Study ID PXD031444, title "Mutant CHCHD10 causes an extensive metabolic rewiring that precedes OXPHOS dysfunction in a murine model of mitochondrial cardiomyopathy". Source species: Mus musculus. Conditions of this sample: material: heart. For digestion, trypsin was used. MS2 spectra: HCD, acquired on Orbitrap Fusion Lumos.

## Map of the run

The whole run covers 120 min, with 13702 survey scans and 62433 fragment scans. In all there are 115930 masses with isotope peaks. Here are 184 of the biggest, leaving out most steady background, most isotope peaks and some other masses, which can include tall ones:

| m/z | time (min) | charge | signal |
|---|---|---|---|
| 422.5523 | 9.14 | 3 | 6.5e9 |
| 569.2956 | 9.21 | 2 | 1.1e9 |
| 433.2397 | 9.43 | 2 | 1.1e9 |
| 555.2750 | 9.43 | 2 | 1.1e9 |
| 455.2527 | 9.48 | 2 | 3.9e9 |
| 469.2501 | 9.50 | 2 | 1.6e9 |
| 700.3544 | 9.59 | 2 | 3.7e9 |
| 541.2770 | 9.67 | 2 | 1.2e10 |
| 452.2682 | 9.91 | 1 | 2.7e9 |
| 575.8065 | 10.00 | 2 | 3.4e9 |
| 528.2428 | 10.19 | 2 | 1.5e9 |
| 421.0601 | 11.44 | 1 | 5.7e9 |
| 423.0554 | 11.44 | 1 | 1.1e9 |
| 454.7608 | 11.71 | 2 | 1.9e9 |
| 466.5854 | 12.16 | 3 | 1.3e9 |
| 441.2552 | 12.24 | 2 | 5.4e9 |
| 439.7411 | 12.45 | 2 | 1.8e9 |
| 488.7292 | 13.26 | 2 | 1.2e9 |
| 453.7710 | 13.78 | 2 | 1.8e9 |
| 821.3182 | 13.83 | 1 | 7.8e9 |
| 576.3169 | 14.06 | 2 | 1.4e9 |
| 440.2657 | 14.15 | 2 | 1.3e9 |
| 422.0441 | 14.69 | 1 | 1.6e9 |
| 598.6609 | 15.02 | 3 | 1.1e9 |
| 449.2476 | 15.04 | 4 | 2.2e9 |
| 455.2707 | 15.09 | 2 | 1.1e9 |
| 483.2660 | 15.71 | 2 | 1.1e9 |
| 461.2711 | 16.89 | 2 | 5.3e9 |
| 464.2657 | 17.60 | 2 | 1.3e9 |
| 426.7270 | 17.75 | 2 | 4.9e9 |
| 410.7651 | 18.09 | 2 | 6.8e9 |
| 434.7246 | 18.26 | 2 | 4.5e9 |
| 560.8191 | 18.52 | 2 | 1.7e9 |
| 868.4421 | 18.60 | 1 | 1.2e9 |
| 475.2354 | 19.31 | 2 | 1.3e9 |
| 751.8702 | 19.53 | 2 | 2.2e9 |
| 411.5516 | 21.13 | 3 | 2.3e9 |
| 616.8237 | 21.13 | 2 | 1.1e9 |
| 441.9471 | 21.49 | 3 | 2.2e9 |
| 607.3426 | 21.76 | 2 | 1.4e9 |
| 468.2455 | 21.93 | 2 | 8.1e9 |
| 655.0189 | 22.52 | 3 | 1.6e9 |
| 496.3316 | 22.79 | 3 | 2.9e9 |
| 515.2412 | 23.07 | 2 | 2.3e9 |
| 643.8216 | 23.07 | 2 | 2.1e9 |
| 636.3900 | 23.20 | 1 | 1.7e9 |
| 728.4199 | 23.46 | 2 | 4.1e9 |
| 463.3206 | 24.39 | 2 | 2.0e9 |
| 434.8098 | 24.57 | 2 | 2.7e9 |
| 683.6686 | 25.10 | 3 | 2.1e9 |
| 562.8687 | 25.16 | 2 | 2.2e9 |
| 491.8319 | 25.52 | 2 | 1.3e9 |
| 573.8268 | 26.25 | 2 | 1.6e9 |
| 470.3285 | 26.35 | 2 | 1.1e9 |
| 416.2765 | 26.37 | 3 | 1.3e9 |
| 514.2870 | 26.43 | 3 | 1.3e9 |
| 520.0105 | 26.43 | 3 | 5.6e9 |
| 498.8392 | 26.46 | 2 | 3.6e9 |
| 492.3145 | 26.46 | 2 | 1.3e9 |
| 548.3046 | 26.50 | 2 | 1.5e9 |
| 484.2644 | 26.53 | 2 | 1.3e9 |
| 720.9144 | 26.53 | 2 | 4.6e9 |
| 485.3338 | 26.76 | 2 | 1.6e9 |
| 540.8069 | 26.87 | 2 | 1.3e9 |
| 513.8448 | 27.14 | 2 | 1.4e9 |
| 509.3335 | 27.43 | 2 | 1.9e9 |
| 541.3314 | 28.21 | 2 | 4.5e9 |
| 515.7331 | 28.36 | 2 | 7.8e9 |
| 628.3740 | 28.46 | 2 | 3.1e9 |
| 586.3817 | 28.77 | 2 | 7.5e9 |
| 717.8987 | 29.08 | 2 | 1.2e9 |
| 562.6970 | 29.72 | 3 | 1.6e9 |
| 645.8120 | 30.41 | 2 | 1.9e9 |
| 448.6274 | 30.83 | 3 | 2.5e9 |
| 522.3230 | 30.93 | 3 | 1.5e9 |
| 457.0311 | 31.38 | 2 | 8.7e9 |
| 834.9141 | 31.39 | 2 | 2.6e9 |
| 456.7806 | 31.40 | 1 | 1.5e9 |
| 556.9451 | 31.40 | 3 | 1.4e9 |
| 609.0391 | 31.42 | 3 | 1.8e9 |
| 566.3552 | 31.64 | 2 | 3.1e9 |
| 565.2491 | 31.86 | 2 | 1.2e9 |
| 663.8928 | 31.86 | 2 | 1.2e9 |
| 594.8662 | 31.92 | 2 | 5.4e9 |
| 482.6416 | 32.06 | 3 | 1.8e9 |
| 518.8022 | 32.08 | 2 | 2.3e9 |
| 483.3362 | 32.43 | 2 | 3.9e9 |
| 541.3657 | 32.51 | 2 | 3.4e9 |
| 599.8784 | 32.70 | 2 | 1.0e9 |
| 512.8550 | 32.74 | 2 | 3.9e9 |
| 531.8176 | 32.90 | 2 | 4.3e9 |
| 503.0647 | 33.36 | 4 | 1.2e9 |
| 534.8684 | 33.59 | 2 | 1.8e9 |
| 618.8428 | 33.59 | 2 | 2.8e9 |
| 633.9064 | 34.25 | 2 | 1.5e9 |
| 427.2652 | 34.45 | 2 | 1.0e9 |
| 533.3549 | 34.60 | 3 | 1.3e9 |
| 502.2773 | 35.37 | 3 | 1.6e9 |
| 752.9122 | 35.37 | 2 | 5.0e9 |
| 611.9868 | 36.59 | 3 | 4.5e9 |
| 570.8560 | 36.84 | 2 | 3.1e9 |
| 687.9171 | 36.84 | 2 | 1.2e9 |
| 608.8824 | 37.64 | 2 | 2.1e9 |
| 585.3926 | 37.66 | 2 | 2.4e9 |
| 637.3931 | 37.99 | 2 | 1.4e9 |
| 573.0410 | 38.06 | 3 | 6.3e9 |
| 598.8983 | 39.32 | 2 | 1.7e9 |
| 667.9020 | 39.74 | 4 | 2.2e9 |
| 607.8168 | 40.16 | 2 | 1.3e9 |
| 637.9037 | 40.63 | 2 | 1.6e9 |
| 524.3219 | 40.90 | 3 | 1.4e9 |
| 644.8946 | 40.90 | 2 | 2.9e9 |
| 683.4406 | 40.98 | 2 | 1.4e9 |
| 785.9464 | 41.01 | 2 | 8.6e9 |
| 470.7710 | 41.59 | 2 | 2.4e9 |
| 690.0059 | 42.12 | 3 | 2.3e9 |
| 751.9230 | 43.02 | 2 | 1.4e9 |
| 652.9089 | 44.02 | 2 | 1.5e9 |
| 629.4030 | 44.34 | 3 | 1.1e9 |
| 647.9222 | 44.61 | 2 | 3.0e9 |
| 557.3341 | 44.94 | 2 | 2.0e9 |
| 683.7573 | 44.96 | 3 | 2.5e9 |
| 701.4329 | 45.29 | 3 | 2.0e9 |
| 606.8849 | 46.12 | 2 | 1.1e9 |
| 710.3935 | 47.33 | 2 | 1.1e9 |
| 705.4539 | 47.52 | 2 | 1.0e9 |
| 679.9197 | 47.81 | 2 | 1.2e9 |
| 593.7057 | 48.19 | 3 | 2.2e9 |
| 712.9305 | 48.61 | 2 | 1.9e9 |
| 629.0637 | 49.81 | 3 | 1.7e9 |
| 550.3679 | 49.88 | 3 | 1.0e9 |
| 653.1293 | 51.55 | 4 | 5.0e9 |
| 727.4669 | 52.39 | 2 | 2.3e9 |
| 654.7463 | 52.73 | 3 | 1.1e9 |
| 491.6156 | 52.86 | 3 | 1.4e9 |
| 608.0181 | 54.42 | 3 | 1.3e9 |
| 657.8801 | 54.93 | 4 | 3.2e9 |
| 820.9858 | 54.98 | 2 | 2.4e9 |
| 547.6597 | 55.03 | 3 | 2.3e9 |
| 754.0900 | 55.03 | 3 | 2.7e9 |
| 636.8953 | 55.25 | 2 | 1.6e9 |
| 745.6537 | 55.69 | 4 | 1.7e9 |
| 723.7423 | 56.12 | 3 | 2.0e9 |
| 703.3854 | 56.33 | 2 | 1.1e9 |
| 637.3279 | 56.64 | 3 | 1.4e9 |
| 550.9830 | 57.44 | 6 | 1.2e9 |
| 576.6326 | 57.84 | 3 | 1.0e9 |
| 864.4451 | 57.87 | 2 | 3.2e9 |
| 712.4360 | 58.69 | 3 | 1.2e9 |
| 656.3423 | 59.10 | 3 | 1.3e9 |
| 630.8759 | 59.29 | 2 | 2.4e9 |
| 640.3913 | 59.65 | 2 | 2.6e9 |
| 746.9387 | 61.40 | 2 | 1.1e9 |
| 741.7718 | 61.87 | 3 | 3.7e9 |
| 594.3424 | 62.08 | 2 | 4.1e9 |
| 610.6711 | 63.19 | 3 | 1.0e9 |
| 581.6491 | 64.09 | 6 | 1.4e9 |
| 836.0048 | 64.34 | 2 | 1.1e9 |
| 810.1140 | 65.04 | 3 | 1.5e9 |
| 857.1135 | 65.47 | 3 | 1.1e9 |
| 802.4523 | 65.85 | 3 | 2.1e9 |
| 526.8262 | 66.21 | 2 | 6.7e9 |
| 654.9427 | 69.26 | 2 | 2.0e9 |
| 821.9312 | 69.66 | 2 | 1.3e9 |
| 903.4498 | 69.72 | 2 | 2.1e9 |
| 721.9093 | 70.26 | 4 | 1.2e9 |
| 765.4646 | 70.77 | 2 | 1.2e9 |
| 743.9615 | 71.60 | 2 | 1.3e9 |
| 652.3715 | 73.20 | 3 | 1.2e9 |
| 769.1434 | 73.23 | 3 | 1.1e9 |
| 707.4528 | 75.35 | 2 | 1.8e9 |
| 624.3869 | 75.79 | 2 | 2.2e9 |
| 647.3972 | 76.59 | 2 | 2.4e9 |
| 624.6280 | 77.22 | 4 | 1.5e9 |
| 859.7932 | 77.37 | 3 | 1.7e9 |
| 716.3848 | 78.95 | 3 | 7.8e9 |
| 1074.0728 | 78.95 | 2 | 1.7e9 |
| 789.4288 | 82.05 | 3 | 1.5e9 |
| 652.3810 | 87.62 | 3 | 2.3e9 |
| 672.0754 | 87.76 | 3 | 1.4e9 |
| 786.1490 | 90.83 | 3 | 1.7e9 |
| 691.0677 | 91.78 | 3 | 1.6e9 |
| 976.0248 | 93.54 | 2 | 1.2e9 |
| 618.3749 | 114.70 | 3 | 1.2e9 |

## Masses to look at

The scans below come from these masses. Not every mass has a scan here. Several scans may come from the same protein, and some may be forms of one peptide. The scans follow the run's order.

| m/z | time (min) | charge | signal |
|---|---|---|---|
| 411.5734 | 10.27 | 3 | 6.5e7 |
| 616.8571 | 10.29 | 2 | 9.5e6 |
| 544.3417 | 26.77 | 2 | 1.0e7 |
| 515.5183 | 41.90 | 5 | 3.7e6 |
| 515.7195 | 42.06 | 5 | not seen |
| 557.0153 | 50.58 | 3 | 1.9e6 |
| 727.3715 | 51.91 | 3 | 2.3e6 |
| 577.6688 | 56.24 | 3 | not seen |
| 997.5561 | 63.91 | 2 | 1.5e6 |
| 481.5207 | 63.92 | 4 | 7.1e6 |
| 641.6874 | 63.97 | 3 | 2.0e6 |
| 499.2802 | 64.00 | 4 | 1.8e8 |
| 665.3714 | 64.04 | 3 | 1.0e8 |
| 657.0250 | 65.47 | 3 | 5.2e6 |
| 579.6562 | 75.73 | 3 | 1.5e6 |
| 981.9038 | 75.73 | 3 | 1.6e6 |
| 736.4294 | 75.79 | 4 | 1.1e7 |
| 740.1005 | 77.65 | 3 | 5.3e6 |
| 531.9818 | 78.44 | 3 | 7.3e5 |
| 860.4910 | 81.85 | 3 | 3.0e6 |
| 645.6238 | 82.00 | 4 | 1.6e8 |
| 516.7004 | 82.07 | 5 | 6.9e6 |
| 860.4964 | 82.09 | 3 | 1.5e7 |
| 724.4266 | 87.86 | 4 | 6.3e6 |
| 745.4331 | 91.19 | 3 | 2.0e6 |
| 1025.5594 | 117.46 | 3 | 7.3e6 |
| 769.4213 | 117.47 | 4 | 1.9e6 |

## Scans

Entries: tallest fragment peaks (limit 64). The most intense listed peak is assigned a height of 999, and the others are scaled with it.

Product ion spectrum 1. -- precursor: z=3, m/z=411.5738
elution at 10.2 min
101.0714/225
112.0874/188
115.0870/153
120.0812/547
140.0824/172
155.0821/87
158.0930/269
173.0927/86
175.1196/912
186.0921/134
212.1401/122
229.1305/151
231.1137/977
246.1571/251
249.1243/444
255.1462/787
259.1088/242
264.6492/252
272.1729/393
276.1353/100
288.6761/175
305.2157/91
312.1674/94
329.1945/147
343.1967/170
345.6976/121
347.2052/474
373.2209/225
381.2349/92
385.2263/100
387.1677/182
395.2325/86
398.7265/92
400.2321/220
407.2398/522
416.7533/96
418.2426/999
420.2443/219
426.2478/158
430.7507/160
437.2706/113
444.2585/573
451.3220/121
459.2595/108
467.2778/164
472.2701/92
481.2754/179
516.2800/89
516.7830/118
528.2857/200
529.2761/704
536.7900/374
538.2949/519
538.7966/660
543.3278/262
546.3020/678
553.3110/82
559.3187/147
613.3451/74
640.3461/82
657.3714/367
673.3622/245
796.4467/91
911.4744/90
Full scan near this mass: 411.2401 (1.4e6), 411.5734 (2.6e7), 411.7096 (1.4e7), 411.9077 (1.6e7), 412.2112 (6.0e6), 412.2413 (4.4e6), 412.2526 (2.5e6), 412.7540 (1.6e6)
Peak assignments: y1 (175.12), y2-NH3 (255.15), y4 (444.26), y7^2 (407.24), y2 (272.17), y6 (657.37), y1-NH3 (158.09), y5 (543.33), b3-NH3 (673.36), y3 (373.22), b1 (420.24), imm R-NH3 (112.09), b6^2 (481.28), b2^2 (288.68), b5^2 (430.75), y4-H2O (426.25), b2-NH3 (559.32), b3^2 (345.70), y7-NH3^2 (398.73), b6-H2O^2 (472.27), cleaved tag (305.22), y7-NH3 (796.45), b4^2 (395.23), y6-NH3 (640.35)
Proposed peptide: [+304.2071]-DRNVATPR
Probability: 99%
Source protein: Glycogen phosphorylase, muscle form (Pygm, Q9WUB3) (or a close relative)

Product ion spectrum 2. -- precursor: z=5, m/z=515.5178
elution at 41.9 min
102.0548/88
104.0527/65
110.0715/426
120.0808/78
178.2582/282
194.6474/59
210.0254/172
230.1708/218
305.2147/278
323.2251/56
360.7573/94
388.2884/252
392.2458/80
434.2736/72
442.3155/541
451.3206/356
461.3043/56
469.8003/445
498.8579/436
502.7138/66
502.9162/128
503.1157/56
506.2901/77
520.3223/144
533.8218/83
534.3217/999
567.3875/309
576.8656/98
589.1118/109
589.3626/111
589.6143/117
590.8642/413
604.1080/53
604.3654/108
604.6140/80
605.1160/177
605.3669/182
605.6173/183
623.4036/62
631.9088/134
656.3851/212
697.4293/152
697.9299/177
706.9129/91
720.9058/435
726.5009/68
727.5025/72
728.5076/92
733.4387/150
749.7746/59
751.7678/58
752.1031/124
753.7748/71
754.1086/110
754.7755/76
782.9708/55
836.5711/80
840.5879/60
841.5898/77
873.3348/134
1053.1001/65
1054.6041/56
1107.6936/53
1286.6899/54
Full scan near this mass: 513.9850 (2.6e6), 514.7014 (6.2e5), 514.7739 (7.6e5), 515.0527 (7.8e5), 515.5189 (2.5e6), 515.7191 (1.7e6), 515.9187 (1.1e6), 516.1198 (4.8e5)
Peak assignments: b4^2 (534.32), y2^2 (442.32), b3^2 (469.80), y3^2 (498.86), b7^2 (720.91), imm H (110.07), b5^2 (590.86), y1 (451.32), y4^2 (567.39), cleaved tag (305.21), b6^2 (656.39), y6^2+i (697.93), y6^2 (697.43), y5^2 (631.91), imm E (102.05), b1 (392.25), b2 (506.29), imm M (104.05)
Proposed peptide: [+304.2071]-SNK[+304.2071]EIMEHIK[+304.2071]K[+304.2071]
Probability: 99%
Source protein: Small ribosomal subunit protein mS25 (Mrps25, Q9D125)

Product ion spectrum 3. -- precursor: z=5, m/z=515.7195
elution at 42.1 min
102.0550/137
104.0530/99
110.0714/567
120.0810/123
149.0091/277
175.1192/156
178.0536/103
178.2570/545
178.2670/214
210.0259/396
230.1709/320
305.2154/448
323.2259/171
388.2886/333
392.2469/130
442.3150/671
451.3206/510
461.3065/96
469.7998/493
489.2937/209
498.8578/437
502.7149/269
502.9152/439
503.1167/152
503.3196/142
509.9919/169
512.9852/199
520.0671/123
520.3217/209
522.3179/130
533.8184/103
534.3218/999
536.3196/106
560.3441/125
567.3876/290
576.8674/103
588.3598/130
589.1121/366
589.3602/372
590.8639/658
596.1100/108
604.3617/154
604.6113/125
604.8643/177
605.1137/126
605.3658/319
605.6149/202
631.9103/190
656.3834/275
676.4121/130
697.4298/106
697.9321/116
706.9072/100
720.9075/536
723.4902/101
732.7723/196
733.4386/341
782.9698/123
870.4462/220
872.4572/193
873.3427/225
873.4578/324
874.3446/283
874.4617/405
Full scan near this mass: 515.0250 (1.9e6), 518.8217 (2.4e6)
Peak assignments: b4^2 (534.32), y2^2 (442.32), b5^2 (590.86), imm H (110.07), b7^2 (720.91), y1 (451.32), b3^2 (469.80), cleaved tag (305.22), y3^2 (498.86), y4^2 (567.39), b6^2 (656.38), y5^2 (631.91), imm E (102.06), b1 (392.25), y6^2+i (697.93), y6^2 (697.43), imm M (104.05)
Proposed peptide: [+304.2071]-SNK[+304.2071]EIMEHIK[+304.2071]K[+304.2071] picked at isotope +1
Probability: 99%
Source protein: Small ribosomal subunit protein mS25 (Mrps25, Q9D125)

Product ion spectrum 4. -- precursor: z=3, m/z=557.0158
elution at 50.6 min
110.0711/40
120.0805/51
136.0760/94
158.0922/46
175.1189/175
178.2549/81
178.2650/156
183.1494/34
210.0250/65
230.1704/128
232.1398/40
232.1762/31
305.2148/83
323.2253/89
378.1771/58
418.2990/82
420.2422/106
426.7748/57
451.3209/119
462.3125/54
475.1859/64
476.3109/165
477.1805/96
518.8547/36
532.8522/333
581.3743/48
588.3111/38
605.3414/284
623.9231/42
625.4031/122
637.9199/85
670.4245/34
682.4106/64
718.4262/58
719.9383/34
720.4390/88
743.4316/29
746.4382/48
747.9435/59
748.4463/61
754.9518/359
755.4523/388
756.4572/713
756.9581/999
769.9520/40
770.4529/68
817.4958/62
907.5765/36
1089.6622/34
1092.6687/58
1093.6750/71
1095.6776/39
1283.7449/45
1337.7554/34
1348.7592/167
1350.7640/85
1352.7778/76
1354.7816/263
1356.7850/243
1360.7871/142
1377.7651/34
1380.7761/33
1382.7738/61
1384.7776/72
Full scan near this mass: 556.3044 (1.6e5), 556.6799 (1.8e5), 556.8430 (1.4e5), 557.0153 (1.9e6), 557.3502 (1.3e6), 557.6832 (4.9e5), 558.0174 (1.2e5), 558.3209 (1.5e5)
Peak assignments: b4^2 (532.85), y5 (605.34), y1 (175.12), b3^2 (476.31), y8^2 (625.40), b1 (420.24), imm Y (136.08), b6^2 (637.92), cleaved tag (305.21), y7 (817.50), y6 (718.43), y3-NH3 (378.18), b2^2 (426.77), b5^2 (581.37), y1-NH3 (158.09), y2 (232.14), y5-NH3 (588.31)
Proposed peptide: [+304.2071]-DK[+304.2071]VIPLYGR
Probability: 99%
Source protein: E3 ubiquitin-protein ligase RNF185 (Rnf185, Q91YT2)

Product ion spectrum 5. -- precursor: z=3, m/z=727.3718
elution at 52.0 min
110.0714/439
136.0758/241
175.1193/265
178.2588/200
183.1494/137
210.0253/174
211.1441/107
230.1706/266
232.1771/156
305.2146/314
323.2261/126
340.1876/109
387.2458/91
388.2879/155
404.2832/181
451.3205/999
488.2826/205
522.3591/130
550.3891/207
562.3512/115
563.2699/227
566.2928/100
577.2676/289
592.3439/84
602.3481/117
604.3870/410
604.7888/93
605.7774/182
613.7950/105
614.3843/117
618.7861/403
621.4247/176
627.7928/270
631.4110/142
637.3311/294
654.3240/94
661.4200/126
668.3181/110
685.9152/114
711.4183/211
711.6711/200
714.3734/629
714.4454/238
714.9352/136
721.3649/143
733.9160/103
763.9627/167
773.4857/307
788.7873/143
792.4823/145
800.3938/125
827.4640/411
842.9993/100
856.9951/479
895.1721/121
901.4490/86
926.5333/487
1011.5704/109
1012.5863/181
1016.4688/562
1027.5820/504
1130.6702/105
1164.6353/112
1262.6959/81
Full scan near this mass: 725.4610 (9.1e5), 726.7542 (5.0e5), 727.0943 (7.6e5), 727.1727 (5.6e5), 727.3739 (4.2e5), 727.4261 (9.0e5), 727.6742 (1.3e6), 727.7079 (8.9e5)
Peak assignments: y6 (714.37), b6 (1016.47), y9 (1027.58), y8 (926.53), imm H (110.07), y7 (827.46), b8-H2O^2 (618.79), cleaved tag (305.21), b3 (637.33), b7^2 (577.27), b8^2 (627.79), y1 (175.12), imm Y (136.08), y4 (488.28), precursor-H2O^3 (721.36), int(LP-CO) (183.15), b4 (800.39), y10 (1164.64), b9-H2O^2 (668.32), int(LPE) (340.19), int(LP) (211.14), b2 (566.29), b5 (901.45)
Proposed peptide: [+304.2071]-TC[+57.0215]AYTN[+0.9840]HTVLPEALER
Probability: 99%
Source protein: Glycogen phosphorylase, muscle form (Pygm, Q9WUB3) (or a close relative)

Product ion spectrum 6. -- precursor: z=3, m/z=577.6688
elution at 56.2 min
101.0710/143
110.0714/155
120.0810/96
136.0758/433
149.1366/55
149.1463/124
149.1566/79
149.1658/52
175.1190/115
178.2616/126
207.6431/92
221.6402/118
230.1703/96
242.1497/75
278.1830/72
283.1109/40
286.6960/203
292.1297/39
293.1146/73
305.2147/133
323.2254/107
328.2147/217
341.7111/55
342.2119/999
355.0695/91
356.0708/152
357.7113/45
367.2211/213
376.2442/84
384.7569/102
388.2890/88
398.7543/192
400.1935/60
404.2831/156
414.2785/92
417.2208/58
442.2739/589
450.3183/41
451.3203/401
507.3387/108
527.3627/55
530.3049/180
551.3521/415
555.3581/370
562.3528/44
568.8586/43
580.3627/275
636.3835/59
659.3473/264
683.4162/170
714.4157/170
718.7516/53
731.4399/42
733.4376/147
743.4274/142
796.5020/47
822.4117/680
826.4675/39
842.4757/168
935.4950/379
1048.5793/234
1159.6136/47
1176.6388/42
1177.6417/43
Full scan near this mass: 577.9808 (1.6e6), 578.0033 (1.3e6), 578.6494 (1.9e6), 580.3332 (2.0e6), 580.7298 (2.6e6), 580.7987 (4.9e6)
Peak assignments: b3^2 (342.21), y6 (822.41), b1 (442.27), imm Y (136.08), y7 (935.50), b2 (555.36), y5 (659.35), y8 (1048.58), b4^2 (398.75), y4 (530.30), b3 (683.42), imm H (110.07), imm Q (101.07), cleaved tag (305.21), b1^2 (221.64), y1 (175.12), a1 (414.28), int(LQ) (242.15), int(YE) (293.11), b2^2 (278.18), y3-NH3 (400.19), y3 (417.22), a2 (527.36), b4 (796.50), y9-NH3 (1159.61), y9+i (1177.64), y9 (1176.64)
Proposed peptide: [+304.2071]-HLQIIYEINQR
Probability: 99%
Source protein: Glycogen phosphorylase, muscle form (Pygm, Q9WUB3)

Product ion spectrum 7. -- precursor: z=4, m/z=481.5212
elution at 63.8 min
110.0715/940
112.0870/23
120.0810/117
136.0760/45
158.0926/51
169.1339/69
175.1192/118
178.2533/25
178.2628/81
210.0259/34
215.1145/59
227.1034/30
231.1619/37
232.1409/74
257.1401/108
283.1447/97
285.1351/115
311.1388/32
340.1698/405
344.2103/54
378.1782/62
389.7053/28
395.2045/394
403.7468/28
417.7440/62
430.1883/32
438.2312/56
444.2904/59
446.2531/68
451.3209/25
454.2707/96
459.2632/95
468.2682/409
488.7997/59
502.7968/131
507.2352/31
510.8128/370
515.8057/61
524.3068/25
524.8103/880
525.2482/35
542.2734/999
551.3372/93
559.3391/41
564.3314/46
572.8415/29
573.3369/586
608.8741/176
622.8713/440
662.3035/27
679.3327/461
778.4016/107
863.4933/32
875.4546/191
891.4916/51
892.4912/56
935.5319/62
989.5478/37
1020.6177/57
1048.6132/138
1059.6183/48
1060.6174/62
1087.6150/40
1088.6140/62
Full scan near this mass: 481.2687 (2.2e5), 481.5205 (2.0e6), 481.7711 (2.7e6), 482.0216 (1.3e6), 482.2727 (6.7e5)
Peak assignments: y4 (542.27), imm H (110.07), b6^2 (524.81), b7^2 (573.34), y5 (679.33), b8^2 (622.87), b5^2 (468.27), y5^2 (340.17), y3 (395.20), y7 (875.45), b6 (1048.61), y1 (175.12), imm F (120.08), int(HF) (285.14), int(HF-CO) (257.14), y6 (778.40), int(FY-CO) (283.14), b5-H2O^2 (459.26), y2 (232.14), y3-NH3 (378.18), b5 (935.53), b4^2 (417.74), b6-H2O^2 (515.81), y2-NH3 (215.11), a6 (1020.62), y7^2 (438.23), b3^2 (344.21), y1-NH3 (158.09), b7-H2O^2 (564.33), imm Y (136.08), b1^2 (231.16), y4-NH3 (525.25), int(FY) (311.14), int(PE) (227.10), y6^2 (389.71), y5-NH3 (662.30), imm R-NH3 (112.09)
Proposed peptide: [+304.2071]-RPEFTLPVHFYGR
Probability: 99%
Source protein: Glycogen phosphorylase, muscle form (Pygm, Q9WUB3)

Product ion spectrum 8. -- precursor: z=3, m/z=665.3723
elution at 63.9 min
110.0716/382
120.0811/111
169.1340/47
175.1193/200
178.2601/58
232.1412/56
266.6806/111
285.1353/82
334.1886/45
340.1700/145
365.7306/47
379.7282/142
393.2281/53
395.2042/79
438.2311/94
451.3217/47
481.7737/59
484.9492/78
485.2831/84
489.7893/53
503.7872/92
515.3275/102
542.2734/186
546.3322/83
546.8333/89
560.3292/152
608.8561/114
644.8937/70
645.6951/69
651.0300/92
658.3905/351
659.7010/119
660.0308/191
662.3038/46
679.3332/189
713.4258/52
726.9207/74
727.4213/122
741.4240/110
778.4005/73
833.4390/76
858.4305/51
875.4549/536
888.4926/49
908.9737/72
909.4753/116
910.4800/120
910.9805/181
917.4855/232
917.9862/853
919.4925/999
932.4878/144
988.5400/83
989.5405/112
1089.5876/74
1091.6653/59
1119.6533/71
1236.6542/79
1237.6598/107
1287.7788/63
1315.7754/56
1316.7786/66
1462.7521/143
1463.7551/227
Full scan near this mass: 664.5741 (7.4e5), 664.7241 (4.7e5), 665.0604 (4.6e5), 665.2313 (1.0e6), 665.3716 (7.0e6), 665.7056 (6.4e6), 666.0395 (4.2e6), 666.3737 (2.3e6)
Compared with scan 7, the neutral mass is about 71.04 Da heavier. Shared peaks include that scan's y2, y3, y4, y5, y5^2, y6, y7 and y7^2. Shifted by that mass, divided by the ion's charge: that scan's b1^2 to 266.68 (b2^2 here), b3^2 to 379.73 (b4^2 here), b5^2 to 503.79 (b6^2 here), b6 to 1119.65 (b7 here), b6^2 to 560.33 (b7^2 here).
Peak assignments: y7 (875.45), imm H (110.07), b9^2 (658.39), y12+i (1463.76), y1 (175.12), precursor-NH3^3+i (660.03), y5 (679.33), y4 (542.27), b7^2 (560.33), y5^2 (340.17), y12 (1462.75), b4^2 (379.73), b10^2+i (727.42), precursor-NH3^3 (659.70), b8^2 (608.86), b6-NH3 (989.54), b2^2 (266.68), imm F (120.08), b4-NH3 (741.42), y10+i (1237.66), b2-NH3 (515.33), y7^2 (438.23), b6^2 (503.79), y8 (988.54), int(HF) (285.14), y10 (1236.65), y3 (395.20), y9 (1089.59), b10^2 (726.92), y6 (778.40), b7 (1119.65), b9+i (1316.78), a9 (1287.78), b9 (1315.78), y2 (232.14), y7-NH3 (858.43), b5-NH3 (888.49), y5-NH3 (662.30), int(PVH) (334.19)
Proposed peptide: [+304.2071]-ARPEFTLPVHFYGR
Probability: 99%
Source protein: Glycogen phosphorylase, muscle form (Pygm, Q9WUB3)

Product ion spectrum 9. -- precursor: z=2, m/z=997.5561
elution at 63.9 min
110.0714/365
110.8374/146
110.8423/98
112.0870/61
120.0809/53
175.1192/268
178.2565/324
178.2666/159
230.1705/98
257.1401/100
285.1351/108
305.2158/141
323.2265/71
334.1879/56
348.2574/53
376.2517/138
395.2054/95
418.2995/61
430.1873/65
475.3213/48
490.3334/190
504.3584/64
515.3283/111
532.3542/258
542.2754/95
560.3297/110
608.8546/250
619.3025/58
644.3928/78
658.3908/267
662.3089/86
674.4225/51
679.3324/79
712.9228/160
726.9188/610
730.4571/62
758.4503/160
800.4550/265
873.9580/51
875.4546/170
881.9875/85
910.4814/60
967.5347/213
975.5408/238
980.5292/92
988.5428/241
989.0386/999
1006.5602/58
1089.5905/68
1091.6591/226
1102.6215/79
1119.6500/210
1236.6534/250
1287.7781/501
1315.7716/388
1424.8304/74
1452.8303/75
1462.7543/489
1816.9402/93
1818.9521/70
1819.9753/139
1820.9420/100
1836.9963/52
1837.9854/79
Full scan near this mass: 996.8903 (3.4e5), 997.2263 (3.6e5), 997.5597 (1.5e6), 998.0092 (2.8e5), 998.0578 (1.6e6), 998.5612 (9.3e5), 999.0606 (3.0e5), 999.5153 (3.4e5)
The same neutral mass as scan 8, in a different charge state and at about the same time. Shared peaks include that scan's y3, y4, y5, y7, y8, y9, y10 and y12.
Peak assignments: precursor-NH3^2 (989.04), b10^2 (726.92), a9 (1287.78), y12 (1462.75), b9 (1315.77), imm H (110.07), y1 (175.12), b9^2 (658.39), b11^2 (800.46), b2 (532.35), b8^2 (608.85), y10 (1236.65), y8 (988.54), a7 (1091.66), b7 (1119.65), y7 (875.45), b4 (758.45), cleaved tag (305.22), b13 (1819.98), b1 (376.25), b2-NH3 (515.33), b7^2 (560.33), int(HF) (285.14), int(HF-CO) (257.14), y3 (395.21), y4 (542.28), y5-NH3 (662.31), b12^2 (881.99), y5 (679.33), b7-NH3 (1102.62), b10 (1452.83), a10 (1424.83), y9 (1089.59), a2 (504.36), a4 (730.46), imm R-NH3 (112.09), b6 (1006.56), int(PVH) (334.19), imm F (120.08), a1 (348.26)
Proposed peptide: [+304.2071]-ARPEFTLPVHFYGR
Probability: 99%
Source protein: Glycogen phosphorylase, muscle form (Pygm, Q9WUB3)

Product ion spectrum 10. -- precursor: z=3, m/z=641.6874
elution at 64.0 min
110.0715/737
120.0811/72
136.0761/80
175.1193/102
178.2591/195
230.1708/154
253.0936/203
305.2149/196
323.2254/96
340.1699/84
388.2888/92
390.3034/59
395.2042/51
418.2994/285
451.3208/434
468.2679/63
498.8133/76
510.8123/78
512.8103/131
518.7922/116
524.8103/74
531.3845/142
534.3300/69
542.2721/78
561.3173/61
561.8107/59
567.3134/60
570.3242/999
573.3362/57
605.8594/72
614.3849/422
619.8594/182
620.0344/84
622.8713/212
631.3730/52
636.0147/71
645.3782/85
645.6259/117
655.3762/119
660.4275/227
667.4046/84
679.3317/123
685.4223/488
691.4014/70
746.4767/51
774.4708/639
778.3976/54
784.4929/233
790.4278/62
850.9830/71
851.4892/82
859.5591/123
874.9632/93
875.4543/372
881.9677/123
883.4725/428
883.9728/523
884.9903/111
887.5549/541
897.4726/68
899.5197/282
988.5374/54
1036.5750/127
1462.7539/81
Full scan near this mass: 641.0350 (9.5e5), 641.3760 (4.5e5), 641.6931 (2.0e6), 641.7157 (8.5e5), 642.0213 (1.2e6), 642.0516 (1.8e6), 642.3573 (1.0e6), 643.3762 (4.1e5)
The same neutral mass as scan 7, at another charge and at about the same time. Shared peaks include that scan's b8^2, y1, y3, y4, y5, y5^2, y6 and y7.
Peak assignments: imm H (110.07), y7 (875.45), b8^2 (622.87), cleaved tag (305.21), y5 (679.33), y1 (175.12), y5^2 (340.17), y12 (1462.75), imm Y (136.08), y4 (542.27), b6^2 (524.81), imm F (120.08), precursor-NH3^3 (636.01), b9^2 (691.40), b5^2 (468.27), b7^2 (573.34), y8 (988.54), y6 (778.40), y3 (395.20)
Proposed peptide: [+304.2071]-RPEFTLPVHFYGR
Probability: 90%
Source protein: Glycogen phosphorylase, muscle form (Pygm, Q9WUB3)

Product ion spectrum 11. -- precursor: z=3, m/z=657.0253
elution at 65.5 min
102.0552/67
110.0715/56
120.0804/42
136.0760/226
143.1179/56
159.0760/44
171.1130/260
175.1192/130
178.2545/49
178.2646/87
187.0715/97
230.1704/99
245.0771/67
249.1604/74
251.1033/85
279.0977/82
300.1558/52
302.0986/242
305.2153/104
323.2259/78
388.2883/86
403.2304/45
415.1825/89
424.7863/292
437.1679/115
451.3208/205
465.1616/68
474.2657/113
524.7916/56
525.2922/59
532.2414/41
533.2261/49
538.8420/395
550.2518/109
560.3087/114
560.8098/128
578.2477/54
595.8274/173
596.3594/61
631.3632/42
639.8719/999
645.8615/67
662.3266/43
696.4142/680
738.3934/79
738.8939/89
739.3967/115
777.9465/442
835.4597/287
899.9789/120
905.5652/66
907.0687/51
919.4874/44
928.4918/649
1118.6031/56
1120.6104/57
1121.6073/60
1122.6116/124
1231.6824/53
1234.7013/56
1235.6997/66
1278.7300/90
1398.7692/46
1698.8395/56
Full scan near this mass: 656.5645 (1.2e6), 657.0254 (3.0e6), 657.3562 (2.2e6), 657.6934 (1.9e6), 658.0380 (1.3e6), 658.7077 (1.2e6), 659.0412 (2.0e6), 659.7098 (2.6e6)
Peak assignments: y8^2 (639.87), y9^2 (696.41), y13^2 (928.49), y10^2 (777.95), y6^2 (538.84), y4^2 (424.79), y11^2 (835.46), b2 (171.11), int(GED) (302.10), imm Y (136.08), y1 (451.32), y12^2 (899.98), a5 (550.25), cleaved tag (305.22), int(GE) (187.07), y8 (1278.73), b4 (415.18), int(DY-CO) (251.10), int(DY) (279.10), int(GEDY) (465.16), int(ED) (245.08), imm E (102.06), y7^2 (596.36), a2 (143.12), b5 (578.25), b3 (300.16), y13-H2O^2 (919.49), int(GE-CO) (159.08), y8-NH3^2 (631.36)
Proposed peptide: IGEDYISDLDQLRK[+304.2071]
Probability: 99%
Source protein: Glycogen phosphorylase, muscle form (Pygm, Q9WUB3)

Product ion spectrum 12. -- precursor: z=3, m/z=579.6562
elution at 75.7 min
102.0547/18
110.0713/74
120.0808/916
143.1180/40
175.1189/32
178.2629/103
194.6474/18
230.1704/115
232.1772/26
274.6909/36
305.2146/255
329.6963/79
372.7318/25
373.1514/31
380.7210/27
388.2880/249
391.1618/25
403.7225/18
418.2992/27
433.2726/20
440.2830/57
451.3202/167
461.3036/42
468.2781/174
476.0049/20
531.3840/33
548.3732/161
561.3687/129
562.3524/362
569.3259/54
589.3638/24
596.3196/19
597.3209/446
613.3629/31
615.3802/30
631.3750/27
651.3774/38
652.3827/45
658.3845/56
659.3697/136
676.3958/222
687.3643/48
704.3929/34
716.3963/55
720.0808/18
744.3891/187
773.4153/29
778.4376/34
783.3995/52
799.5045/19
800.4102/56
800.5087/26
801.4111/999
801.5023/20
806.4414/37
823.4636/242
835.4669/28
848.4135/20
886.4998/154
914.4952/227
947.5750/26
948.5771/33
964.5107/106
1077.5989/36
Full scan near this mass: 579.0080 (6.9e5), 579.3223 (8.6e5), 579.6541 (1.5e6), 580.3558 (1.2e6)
Peak assignments: b4 (801.41), imm F (120.08), b2 (597.32), y2-NH3 (562.35), cleaved tag (305.21), y4 (823.46), b5 (914.50), y3 (676.40), b3 (744.39), b1 (468.28), y1 (451.32), a5 (886.50), y3-NH3 (659.37), y2-H2O (561.37), a1 (440.28), y3-H2O (658.38), a3 (716.40), a2 (569.33), b4-H2O (783.40), y4-NH3 (806.44), int(FN[-17.0265]Q) (373.15), a4 (773.42), imm E (102.05), y4-NH3^2 (403.72)
Proposed peptide: [+304.2071]-YEFGIFN[-17.0265]QK[+304.2071]
Probability: 60%
Also possible: [+304.2071]-YEFGIFNQ[-17.0265]K[+304.2071] (10%)
Positional isomers that this scan does not fully resolve.
Source protein: Glycogen phosphorylase, muscle form (Pygm, Q9WUB3) (or a close relative), if the peptide is right

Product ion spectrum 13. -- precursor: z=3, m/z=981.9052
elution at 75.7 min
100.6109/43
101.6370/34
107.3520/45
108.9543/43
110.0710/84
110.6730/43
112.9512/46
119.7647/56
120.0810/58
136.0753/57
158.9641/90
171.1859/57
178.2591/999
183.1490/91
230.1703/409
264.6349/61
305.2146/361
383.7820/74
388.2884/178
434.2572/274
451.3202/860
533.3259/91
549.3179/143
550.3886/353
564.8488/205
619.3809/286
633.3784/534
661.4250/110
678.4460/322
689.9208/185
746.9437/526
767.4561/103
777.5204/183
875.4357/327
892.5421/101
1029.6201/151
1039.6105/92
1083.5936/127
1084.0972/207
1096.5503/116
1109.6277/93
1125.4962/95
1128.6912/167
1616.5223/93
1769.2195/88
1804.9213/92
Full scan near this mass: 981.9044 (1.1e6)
Peak assignments: y1 (451.32), b5^2 (633.38), b7^2 (746.94), cleaved tag (305.21), y2 (550.39), y3 (678.45), b1 (434.26), b13^2+i (1084.10), b4^2 (564.85), b6^2 (689.92), y4 (777.52), b4 (1128.69), b3 (1029.62), b13^2 (1083.59), y3-NH3 (661.43), y5 (892.54), y6 (1039.61), imm H (110.07), imm F (120.08), imm Y (136.08)
Proposed peptide: [+304.2071]-EYK[+304.2071]VHINPNSLFDVQVK[+304.2071] picked at isotope +1
Probability: 98%
Source protein: Glycogen phosphorylase, muscle form (Pygm, Q9WUB3)

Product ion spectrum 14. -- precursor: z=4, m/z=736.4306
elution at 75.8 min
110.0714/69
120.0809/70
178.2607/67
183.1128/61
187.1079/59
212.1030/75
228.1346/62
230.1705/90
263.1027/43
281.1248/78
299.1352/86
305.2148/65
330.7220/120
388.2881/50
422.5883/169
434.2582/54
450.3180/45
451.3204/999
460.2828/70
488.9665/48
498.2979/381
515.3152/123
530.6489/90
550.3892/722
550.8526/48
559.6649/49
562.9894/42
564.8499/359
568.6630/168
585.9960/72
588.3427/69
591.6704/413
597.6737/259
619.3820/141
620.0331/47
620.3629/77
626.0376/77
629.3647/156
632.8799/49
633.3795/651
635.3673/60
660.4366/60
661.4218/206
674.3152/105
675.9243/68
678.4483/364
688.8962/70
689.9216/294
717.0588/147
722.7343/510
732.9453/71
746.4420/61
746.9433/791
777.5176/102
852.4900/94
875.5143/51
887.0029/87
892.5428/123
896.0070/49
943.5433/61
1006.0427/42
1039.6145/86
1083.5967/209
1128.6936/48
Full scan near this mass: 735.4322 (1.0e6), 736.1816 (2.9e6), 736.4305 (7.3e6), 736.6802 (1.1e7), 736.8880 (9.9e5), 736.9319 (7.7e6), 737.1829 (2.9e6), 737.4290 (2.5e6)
Peak assignments: y1 (451.32), b7^2 (746.94), y2 (550.39), b5^2 (633.38), b13^3 (722.73), b7^3 (498.30), y3 (678.45), b4^2 (564.85), b6^2 (689.92), b10^3 (597.67), b13^2 (1083.60), y3-NH3 (661.42), b5^3 (422.59), b9^3 (568.66), b3^2 (515.32), y5 (892.54), int(PNSLFD) (674.32), y4 (777.52), b9^2 (852.49), b8^3 (530.65), b10-H2O^2 (887.00), int(PNS) (299.14), y6 (1039.61), int(PNS-H2O) (281.12), y8^2 (620.36), int(NP) (212.10), b6^3 (460.28), imm F (120.08), imm H (110.07), cleaved tag (305.21), int(IN) (228.13), b11-H2O^2 (943.54), b11^3 (635.37), y3-H2O (660.44), b1 (434.26), y5-NH3 (875.51), b10^2 (896.01), b4 (1128.69), int(FD) (263.10)
Proposed peptide: [+304.2071]-EYK[+304.2071]VHINPNSLFDVQVK[+304.2071]
Probability: 99%
Source protein: Glycogen phosphorylase, muscle form (Pygm, Q9WUB3)

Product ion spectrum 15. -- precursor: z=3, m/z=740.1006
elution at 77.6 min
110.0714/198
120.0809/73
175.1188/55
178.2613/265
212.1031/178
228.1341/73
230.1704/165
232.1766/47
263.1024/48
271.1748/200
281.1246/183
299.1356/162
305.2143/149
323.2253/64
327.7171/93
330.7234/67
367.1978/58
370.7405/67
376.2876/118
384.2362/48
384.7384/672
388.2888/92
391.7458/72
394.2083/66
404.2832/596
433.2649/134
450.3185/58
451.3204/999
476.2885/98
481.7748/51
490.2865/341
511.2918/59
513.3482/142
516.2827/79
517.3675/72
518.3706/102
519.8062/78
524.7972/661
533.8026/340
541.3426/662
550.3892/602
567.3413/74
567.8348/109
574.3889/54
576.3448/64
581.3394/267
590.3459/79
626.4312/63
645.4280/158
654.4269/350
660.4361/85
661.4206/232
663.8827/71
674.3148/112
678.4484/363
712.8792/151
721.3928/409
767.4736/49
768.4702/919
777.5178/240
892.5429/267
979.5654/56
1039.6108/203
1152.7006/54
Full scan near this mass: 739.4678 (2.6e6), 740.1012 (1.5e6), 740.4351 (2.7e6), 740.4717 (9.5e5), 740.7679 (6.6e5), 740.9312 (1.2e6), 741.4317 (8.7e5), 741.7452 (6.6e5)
Against scan 14, this peptide measures about 724.41 Da lighter. Shared peaks include that scan's y1, y2, y3, y4, y5 and y6. Moved by the same mass, divided by the ion's charge: scan 14's b4 to 404.28 (b1 here), b5^2 to 271.17 (b2^2 here), b6^2 to 327.72 (b3^2 here), b7^2 to 384.74 (b4^2 here), b9^2 to 490.29 (b6^2 here).
Peak assignments: y1 (451.32), b4 (768.47), b4^2 (384.74), b2 (541.34), b7-H2O^2 (524.80), y2 (550.39), b1 (404.28), b10^2 (721.39), y3 (678.45), b3 (654.43), b6^2 (490.29), b7^2 (533.80), b8-H2O^2 (581.34), y5 (892.54), y4 (777.52), y3-NH3 (661.42), y6 (1039.61), b2^2 (271.17), imm H (110.07), int(PNS-H2O) (281.12), int(NP) (212.10), int(PNS) (299.14), b10-NH3^2 (712.88), cleaved tag (305.21), a2 (513.35), b5^2 (433.26), a1 (376.29), int(PNSLFD) (674.31), b3^2 (327.72), y3-H2O (660.44), b8^2 (590.35), imm F (120.08), int(IN) (228.13), b9^2 (663.88), a3 (626.43), b6 (979.57), y7 (1152.70), b6-NH3^2 (481.77), int(FD) (263.10)
Proposed peptide: [+304.2071]-VHINPNSLFDVQVK[+304.2071]
Probability: 99%
Source protein: Glycogen phosphorylase, muscle form (Pygm, Q9WUB3)

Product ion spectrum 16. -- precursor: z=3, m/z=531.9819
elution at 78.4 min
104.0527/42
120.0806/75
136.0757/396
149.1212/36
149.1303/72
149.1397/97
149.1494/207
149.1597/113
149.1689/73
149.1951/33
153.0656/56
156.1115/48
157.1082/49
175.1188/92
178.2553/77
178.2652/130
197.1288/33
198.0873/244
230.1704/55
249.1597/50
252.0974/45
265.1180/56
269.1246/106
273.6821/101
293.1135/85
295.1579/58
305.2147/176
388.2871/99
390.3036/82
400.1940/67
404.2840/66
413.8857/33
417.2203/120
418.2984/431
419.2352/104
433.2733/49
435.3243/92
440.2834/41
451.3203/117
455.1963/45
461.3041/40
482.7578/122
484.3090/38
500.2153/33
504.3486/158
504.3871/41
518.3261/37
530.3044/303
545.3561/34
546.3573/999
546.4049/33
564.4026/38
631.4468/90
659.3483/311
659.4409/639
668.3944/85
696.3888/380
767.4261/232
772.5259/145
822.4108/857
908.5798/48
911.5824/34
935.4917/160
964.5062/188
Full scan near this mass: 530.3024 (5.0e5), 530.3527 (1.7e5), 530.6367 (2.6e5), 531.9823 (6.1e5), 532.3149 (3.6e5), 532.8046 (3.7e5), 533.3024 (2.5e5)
Relative to scan 6, this peptide measures about 137.06 Da lighter. The peaks in common include scan 6's y1, y3, y4, y5, y6 and y7. Moved by the same mass: that scan's b2 to 418.30 (b1 here), b3 to 546.36 (b2 here), b4 to 659.44 (b3 here).
Peak assignments: b2 (546.36), y6 (822.41), b3 (659.44), b1 (418.30), imm Y (136.08), y5 (659.35), y4 (530.30), cleaved tag (305.21), y7 (935.49), b4 (772.53), y3 (417.22), y1 (175.12), a3 (631.45), int(YE) (293.11), a1 (390.30), y3-NH3 (400.19), int(YE-CO) (265.12), y1-H2O (157.11)
Proposed peptide: [+304.2071]-LQIIYEINQR
Probability: 99%
Source protein: Glycogen phosphorylase, muscle form (Pygm, Q9WUB3)

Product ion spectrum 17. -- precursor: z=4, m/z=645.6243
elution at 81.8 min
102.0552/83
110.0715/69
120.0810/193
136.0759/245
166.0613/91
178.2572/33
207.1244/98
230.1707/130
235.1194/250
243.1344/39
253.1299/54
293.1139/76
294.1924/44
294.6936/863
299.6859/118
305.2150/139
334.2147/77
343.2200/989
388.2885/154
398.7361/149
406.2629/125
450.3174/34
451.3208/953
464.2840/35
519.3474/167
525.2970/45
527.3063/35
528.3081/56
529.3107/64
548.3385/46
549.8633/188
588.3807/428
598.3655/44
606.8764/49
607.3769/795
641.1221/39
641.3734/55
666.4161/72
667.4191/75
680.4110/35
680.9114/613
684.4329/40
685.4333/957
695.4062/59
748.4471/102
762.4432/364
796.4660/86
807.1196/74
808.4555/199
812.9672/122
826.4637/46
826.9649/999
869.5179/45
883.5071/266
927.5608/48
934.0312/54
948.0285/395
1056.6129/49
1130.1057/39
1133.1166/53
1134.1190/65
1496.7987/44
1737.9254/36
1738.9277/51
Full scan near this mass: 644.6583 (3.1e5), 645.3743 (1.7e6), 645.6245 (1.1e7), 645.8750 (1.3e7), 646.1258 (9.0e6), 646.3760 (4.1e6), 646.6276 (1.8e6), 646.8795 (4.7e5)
Peak assignments: b8^2 (826.96), y3^2 (343.22), y3 (685.43), y1 (451.32), y2^2 (294.69), b5^2 (607.38), b6^2 (680.91), y2 (588.38), b10^2 (948.03), b7^2 (762.44), b9^2 (883.51), int(PH) (235.12), imm Y (136.08), imm F (120.08), b4^2 (549.86), b2 (519.35), y4-H2O^2 (398.74), cleaved tag (305.22), b1 (406.26), int(PH-CO) (207.12), y4-H2O (796.47), imm E (102.06), int(YE) (293.11), y3-H2O (667.42), b3 (666.42), imm H (110.07), int(FK[+304.2071]D) (695.41), precursor-NH3^4 (641.37), y6 (1056.61), y5 (927.56), int(K[+304.2071]D) (548.34), b5-H2O^2 (598.37), int(EL) (243.13), precursor-H2O^4 (641.12), y5^2 (464.28)
Proposed peptide: [+304.2071]-TIFK[+304.2071]DFYELEPHK[+304.2071]
Probability: 99%
Source protein: Glycogen phosphorylase, muscle form (Pygm, Q9WUB3)

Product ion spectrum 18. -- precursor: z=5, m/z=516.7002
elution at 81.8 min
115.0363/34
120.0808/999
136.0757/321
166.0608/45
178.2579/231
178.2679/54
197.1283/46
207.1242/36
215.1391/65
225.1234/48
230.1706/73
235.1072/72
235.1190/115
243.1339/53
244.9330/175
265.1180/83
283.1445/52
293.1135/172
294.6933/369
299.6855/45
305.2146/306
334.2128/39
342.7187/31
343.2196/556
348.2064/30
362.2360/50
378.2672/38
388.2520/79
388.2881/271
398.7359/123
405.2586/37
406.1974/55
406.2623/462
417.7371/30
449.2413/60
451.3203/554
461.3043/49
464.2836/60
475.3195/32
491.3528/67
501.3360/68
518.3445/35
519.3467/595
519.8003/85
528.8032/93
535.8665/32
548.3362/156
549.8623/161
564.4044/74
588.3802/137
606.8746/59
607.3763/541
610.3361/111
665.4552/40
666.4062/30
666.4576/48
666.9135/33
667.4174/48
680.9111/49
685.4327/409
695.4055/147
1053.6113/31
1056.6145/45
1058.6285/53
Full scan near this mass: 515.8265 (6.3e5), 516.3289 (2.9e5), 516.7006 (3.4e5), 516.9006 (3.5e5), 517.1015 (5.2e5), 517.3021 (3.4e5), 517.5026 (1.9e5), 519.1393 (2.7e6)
Same neutral mass as scan 17, in a different charge state and at about the same time. The peaks in common include scan 17's b5^2, b6^2, y1, y2, y2^2, y3, y3^2 and y5^2.
Peak assignments: imm F (120.08), b2 (519.35), y3^2 (343.22), y1 (451.32), b5^2 (607.38), b1 (406.26), y3 (685.43), y2^2 (294.69), imm Y (136.08), cleaved tag (305.21), int(YE) (293.11), b4^2 (549.86), int(K[+304.2071]D) (548.34), int(FK[+304.2071]D) (695.41), y2 (588.38), y4-H2O^2 (398.74), int(PH) (235.12), y7^2 (610.34), y6^2 (528.80), y6-H2O^2 (519.80), int(YE-CO) (265.12), b2-H2O (501.34), a2 (491.35), int(EL-CO) (215.14), y5^2 (464.28), int(YEL) (406.20), int(EL) (243.13), b6^2 (680.91), int(EL-H2O) (225.12), y3-H2O (667.42), a1 (378.27), int(PH-CO) (207.12)
Proposed peptide: [+304.2071]-TIFK[+304.2071]DFYELEPHK[+304.2071]
Probability: 99%
Source protein: Glycogen phosphorylase, muscle form (Pygm, Q9WUB3)

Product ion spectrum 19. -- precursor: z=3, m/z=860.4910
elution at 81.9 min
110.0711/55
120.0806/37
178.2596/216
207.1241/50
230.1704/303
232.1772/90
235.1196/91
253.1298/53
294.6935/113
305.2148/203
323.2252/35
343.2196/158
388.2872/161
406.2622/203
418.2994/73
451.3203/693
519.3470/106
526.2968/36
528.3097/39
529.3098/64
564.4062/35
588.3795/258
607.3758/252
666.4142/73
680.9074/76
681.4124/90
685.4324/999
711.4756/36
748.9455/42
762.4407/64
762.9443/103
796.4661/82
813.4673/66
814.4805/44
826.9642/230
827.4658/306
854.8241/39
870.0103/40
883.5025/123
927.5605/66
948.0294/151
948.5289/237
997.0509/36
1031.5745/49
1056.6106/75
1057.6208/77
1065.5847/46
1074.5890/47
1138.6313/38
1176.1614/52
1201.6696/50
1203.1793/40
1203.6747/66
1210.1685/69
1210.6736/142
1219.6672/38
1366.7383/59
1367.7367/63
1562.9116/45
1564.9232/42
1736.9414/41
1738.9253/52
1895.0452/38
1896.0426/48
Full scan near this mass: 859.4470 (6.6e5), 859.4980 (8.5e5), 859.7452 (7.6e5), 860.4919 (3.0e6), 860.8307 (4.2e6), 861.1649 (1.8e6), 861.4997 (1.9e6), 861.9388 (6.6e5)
Same neutral mass as scan 18, in a different charge state and at about the same time. Shared peaks include scan 18's b2, b5^2, b6^2, y1, y2, y2^2, y3 and y3^2.
Peak assignments: y3 (685.43), y1 (451.32), b8^2+i (827.47), y2 (588.38), b5^2 (607.38), y10-H2O^2 (948.53), b8^2 (826.96), cleaved tag (305.21), b1 (406.26), y3^2 (343.22), b10^2 (948.03), b9^2 (883.50), y2^2 (294.69), b2 (519.35), b7^2+i (762.94), int(PH) (235.12), b6^2+i (681.41), y4-H2O (796.47), y6+i (1057.62), b6^2 (680.91), y6 (1056.61), b3 (666.41), y5 (927.56), b7^2 (762.44), y8+i (1367.74), y8 (1366.74), imm H (110.07), int(PH-CO) (207.12), y10-H2O (1896.04), y4 (814.48), precursor-NH3^3 (854.82), y7 (1219.67), b10 (1895.05), imm F (120.08)
Proposed peptide: [+304.2071]-TIFK[+304.2071]DFYELEPHK[+304.2071]
Probability: 90%
Source protein: Glycogen phosphorylase, muscle form (Pygm, Q9WUB3)

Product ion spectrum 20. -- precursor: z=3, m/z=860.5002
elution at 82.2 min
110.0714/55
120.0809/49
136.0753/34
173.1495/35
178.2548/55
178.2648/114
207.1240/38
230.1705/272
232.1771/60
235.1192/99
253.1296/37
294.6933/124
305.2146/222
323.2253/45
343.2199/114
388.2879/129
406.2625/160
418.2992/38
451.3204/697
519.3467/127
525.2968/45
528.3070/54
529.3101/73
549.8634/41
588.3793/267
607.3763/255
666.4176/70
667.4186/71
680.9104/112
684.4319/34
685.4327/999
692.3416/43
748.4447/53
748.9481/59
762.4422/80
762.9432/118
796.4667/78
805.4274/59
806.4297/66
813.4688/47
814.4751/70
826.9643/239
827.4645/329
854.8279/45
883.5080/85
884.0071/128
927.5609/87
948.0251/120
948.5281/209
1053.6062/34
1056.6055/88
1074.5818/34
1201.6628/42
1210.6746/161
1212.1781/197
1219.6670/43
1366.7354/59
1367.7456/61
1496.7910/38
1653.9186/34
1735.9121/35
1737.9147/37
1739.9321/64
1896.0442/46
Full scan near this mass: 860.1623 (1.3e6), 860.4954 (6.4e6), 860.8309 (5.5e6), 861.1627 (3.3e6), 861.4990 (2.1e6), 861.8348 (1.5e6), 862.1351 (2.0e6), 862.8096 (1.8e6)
The same neutral mass as scan 17, at another charge and at about the same time. Recurring here: that scan's b10^2, y1, y2, y2^2, y3, y3^2, y5 and y6.
Peak assignments: y3 (685.43), y1 (451.32), b8^2+i (827.46), y2 (588.38), b5^2 (607.38), b8^2 (826.96), cleaved tag (305.21), y10-H2O^2 (948.53), b1 (406.26), b9^2+i (884.01), b2 (519.35), y2^2 (294.69), b10^2 (948.03), b7^2+i (762.94), y3^2 (343.22), b6^2 (680.91), int(PH) (235.12), y6 (1056.61), y5 (927.56), b9^2 (883.51), b7^2 (762.44), y4-H2O (796.47), y3-H2O (667.42), b3 (666.42), y4 (814.48), y8+i (1367.75), y8 (1366.74), imm H (110.07), imm F (120.08), y10-H2O (1896.04), precursor-NH3^3 (854.83), y7 (1219.67), y7-H2O (1201.66), b4^2 (549.86), int(PH-CO) (207.12), imm Y (136.08)
Proposed peptide: [+304.2071]-TIFK[+304.2071]DFYELEPHK[+304.2071]
Probability: 99%
Source protein: Glycogen phosphorylase, muscle form (Pygm, Q9WUB3)

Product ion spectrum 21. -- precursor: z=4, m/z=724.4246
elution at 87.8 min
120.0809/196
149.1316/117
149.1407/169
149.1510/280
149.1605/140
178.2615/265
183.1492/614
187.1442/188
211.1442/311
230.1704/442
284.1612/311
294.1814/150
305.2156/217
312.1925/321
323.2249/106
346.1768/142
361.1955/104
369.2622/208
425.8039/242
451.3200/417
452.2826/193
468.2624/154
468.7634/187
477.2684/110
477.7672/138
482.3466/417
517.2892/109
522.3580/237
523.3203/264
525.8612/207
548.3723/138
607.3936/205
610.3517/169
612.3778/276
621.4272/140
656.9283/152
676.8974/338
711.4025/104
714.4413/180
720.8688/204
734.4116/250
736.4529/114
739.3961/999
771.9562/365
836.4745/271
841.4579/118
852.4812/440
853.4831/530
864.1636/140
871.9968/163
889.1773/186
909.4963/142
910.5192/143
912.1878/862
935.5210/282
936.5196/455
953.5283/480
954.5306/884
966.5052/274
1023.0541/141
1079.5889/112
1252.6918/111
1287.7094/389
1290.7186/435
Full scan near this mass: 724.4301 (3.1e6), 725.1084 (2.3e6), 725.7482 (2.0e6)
Peak assignments: b11-H2O^2 (936.52), b3^2 (482.35), y1 (451.32), b8^2 (771.96), y9^2 (676.90), y8^2 (612.38), y14^2 (966.51), b9^2 (836.47), y10^2 (734.41), b2^2 (425.80), y2 (522.36), cleaved tag (305.22), b1^2 (369.26), b4^2 (525.86), b5^2 (607.39), imm F (120.08), b7^2 (714.44), b10^2 (872.00), b6^2 (656.93), y15^2 (1023.05), y3 (621.43), y12^2 (841.46), y4 (736.45), y16^2 (1079.59), int(LLSY) (477.27)
Proposed peptide: [+304.2071]-K[+304.2071]LLSYVDDEAFIRDVAK[+304.2071]
Probability: 99%
Source protein: Glycogen phosphorylase, muscle form (Pygm, Q9WUB3)

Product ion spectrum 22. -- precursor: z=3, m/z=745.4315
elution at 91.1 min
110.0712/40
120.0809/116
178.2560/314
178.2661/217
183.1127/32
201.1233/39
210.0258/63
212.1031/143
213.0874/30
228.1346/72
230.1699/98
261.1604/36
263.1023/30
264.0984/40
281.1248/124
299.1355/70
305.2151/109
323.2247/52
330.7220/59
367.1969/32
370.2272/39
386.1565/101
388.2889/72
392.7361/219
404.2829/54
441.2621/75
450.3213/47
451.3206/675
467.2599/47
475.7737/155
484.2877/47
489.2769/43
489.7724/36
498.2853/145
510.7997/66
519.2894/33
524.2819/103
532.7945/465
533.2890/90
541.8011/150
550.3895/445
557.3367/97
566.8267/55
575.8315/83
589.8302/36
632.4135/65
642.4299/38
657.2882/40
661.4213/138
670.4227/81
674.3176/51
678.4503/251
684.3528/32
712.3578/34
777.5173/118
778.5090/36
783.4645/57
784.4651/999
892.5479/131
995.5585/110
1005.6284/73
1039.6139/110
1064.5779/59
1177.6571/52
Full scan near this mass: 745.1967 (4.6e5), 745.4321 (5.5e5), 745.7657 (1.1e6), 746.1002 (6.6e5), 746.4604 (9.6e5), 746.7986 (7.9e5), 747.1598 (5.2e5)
Compared with scan 15, the neutral mass is about 15.99 Da heavier. The peaks in common include scan 15's b1, y1, y2, y3, y4, y5 and y6. Moved by the same mass, divided by the ion's charge: that scan's b2 to 557.34, b3 to 670.42, b4 to 784.47, b4^2 to 392.74, b5^2 to 441.26.
Peak assignments: b4 (784.47), y1 (451.32), b7-H2O^2 (532.79), y2 (550.39), y3 (678.45), b4^2 (392.74), b7^2 (541.80), b6^2 (498.29), int(NP) (212.10), y3-NH3 (661.42), y5 (892.55), int(PNS-H2O) (281.12), y4 (777.52), imm F (120.08), y6 (1039.61), b6 (995.56), cleaved tag (305.22), b2 (557.34), b7-NH3^2 (533.29), b3 (670.42), b5^2 (441.26), int(IN) (228.13), int(PNS) (299.14), b7-H2O (1064.58), b1 (404.28), b8-H2O (1177.66), int(PNSLFD) (674.32), b6-H2O^2 (489.28), imm H (110.07), int(SL) (201.12), a3 (642.43), b8-NH3^2 (589.83), b6-NH3^2 (489.77), int(LF) (261.16), int(SL-H2O) (183.11), int(FD) (263.10)
Proposed peptide: [+304.2071]-VH[+15.9949]INPNSLFDVQVK[+304.2071]
Probability: 90%
Source protein: Glycogen phosphorylase, muscle form (Pygm, Q9WUB3)

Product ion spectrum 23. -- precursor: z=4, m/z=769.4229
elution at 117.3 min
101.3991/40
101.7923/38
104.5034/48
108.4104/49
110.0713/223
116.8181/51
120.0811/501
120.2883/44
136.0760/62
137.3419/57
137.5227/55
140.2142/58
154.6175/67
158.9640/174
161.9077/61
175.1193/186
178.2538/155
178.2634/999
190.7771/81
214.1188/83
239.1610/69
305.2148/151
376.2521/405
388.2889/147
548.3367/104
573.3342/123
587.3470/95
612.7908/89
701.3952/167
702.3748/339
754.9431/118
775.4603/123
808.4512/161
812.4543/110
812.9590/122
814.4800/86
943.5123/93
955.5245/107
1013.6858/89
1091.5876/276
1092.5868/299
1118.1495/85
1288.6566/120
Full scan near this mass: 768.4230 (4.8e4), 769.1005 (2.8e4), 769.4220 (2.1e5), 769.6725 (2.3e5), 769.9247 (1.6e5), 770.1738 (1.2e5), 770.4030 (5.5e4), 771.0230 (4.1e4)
Peak assignments: imm F (120.08), b1 (376.25), b4 (702.37), y10+i (1092.59), y10 (1091.59), y1 (175.12), y6 (701.40), cleaved tag (305.21), y5 (573.33), int(NLK[+304.2071]D) (775.46), b9^2+i (812.96), b8^2 (754.94), b9^2 (812.45), b3 (587.35), y7 (814.48), int(VGG) (214.12), imm Y (136.08)
Proposed peptide: [+304.2071]-APNDFNLK[+304.2071]DFNVGGYIQAVLDR
Probability: 90%
Source protein: Glycogen phosphorylase, muscle form (Pygm, Q9WUB3)

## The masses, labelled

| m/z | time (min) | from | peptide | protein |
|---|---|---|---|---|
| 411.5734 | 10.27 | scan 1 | [+304.2071]-DRNVATPR | Pygm (or a close relative) |
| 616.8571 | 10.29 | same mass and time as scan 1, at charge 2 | [+304.2071]-DRNVATPR | Pygm (or a close relative) |
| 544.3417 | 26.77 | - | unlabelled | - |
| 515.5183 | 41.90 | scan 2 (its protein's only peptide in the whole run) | [+304.2071]-SNK[+304.2071]EIMEHIK[+304.2071]K[+304.2071] | Mrps25 (rests on one peptide) |
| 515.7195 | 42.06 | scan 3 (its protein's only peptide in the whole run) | [+304.2071]-SNK[+304.2071]EIMEHIK[+304.2071]K[+304.2071] picked at isotope +1 | Mrps25 (rests on one peptide) |
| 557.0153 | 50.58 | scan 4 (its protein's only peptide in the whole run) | [+304.2071]-DK[+304.2071]VIPLYGR | Rnf185 (rests on one peptide) |
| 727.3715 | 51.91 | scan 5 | [+304.2071]-TC[+57.0215]AYTN[+0.9840]HTVLPEALER | Pygm (or a close relative) |
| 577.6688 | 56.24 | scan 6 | [+304.2071]-HLQIIYEINQR | Pygm |
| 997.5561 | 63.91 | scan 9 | [+304.2071]-ARPEFTLPVHFYGR | Pygm |
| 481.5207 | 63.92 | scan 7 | [+304.2071]-RPEFTLPVHFYGR | Pygm |
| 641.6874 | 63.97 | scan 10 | [+304.2071]-RPEFTLPVHFYGR | Pygm |
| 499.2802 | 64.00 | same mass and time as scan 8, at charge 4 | [+304.2071]-ARPEFTLPVHFYGR | Pygm |
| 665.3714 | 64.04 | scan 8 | [+304.2071]-ARPEFTLPVHFYGR | Pygm |
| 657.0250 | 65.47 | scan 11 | IGEDYISDLDQLRK[+304.2071] | Pygm |
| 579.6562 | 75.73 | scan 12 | [+304.2071]-YEFGIFN[-17.0265]QK[+304.2071] (uncertain) | Pygm (or a close relative), if the peptide is right |
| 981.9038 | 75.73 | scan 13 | [+304.2071]-EYK[+304.2071]VHINPNSLFDVQVK[+304.2071] picked at isotope +1 | Pygm |
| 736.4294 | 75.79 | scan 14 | [+304.2071]-EYK[+304.2071]VHINPNSLFDVQVK[+304.2071] | Pygm |
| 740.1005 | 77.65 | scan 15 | [+304.2071]-VHINPNSLFDVQVK[+304.2071] | Pygm |
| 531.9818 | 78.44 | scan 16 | [+304.2071]-LQIIYEINQR | Pygm |
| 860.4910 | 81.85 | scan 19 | [+304.2071]-TIFK[+304.2071]DFYELEPHK[+304.2071] | Pygm |
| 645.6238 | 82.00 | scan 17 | [+304.2071]-TIFK[+304.2071]DFYELEPHK[+304.2071] | Pygm |
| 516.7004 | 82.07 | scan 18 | [+304.2071]-TIFK[+304.2071]DFYELEPHK[+304.2071] | Pygm |
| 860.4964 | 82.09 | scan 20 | [+304.2071]-TIFK[+304.2071]DFYELEPHK[+304.2071] | Pygm |
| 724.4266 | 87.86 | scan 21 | [+304.2071]-K[+304.2071]LLSYVDDEAFIRDVAK[+304.2071] | Pygm |
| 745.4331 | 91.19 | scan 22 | [+304.2071]-VH[+15.9949]INPNSLFDVQVK[+304.2071] | Pygm |
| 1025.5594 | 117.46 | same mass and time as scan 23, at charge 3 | [+304.2071]-APNDFNLK[+304.2071]DFNVGGYIQAVLDR | Pygm |
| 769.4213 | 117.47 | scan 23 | [+304.2071]-APNDFNLK[+304.2071]DFNVGGYIQAVLDR | Pygm |

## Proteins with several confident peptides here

- Scans 1, 5, 6, 7, 8, 9, 10, 11, 13, 14, 15, 16, 17, 18, 19, 20, 21, 22 and 23: 12 peptides of Glycogen phosphorylase, muscle form (Pygm, Q9WUB3). These scans cover residues 43-50, 193-206, 249-270, 372-387, 400-410, 467-479, 508-537 and 553-569 of its 842 residues. 2 of the peptides could also come from a close relative. Scan 12 may belong here too.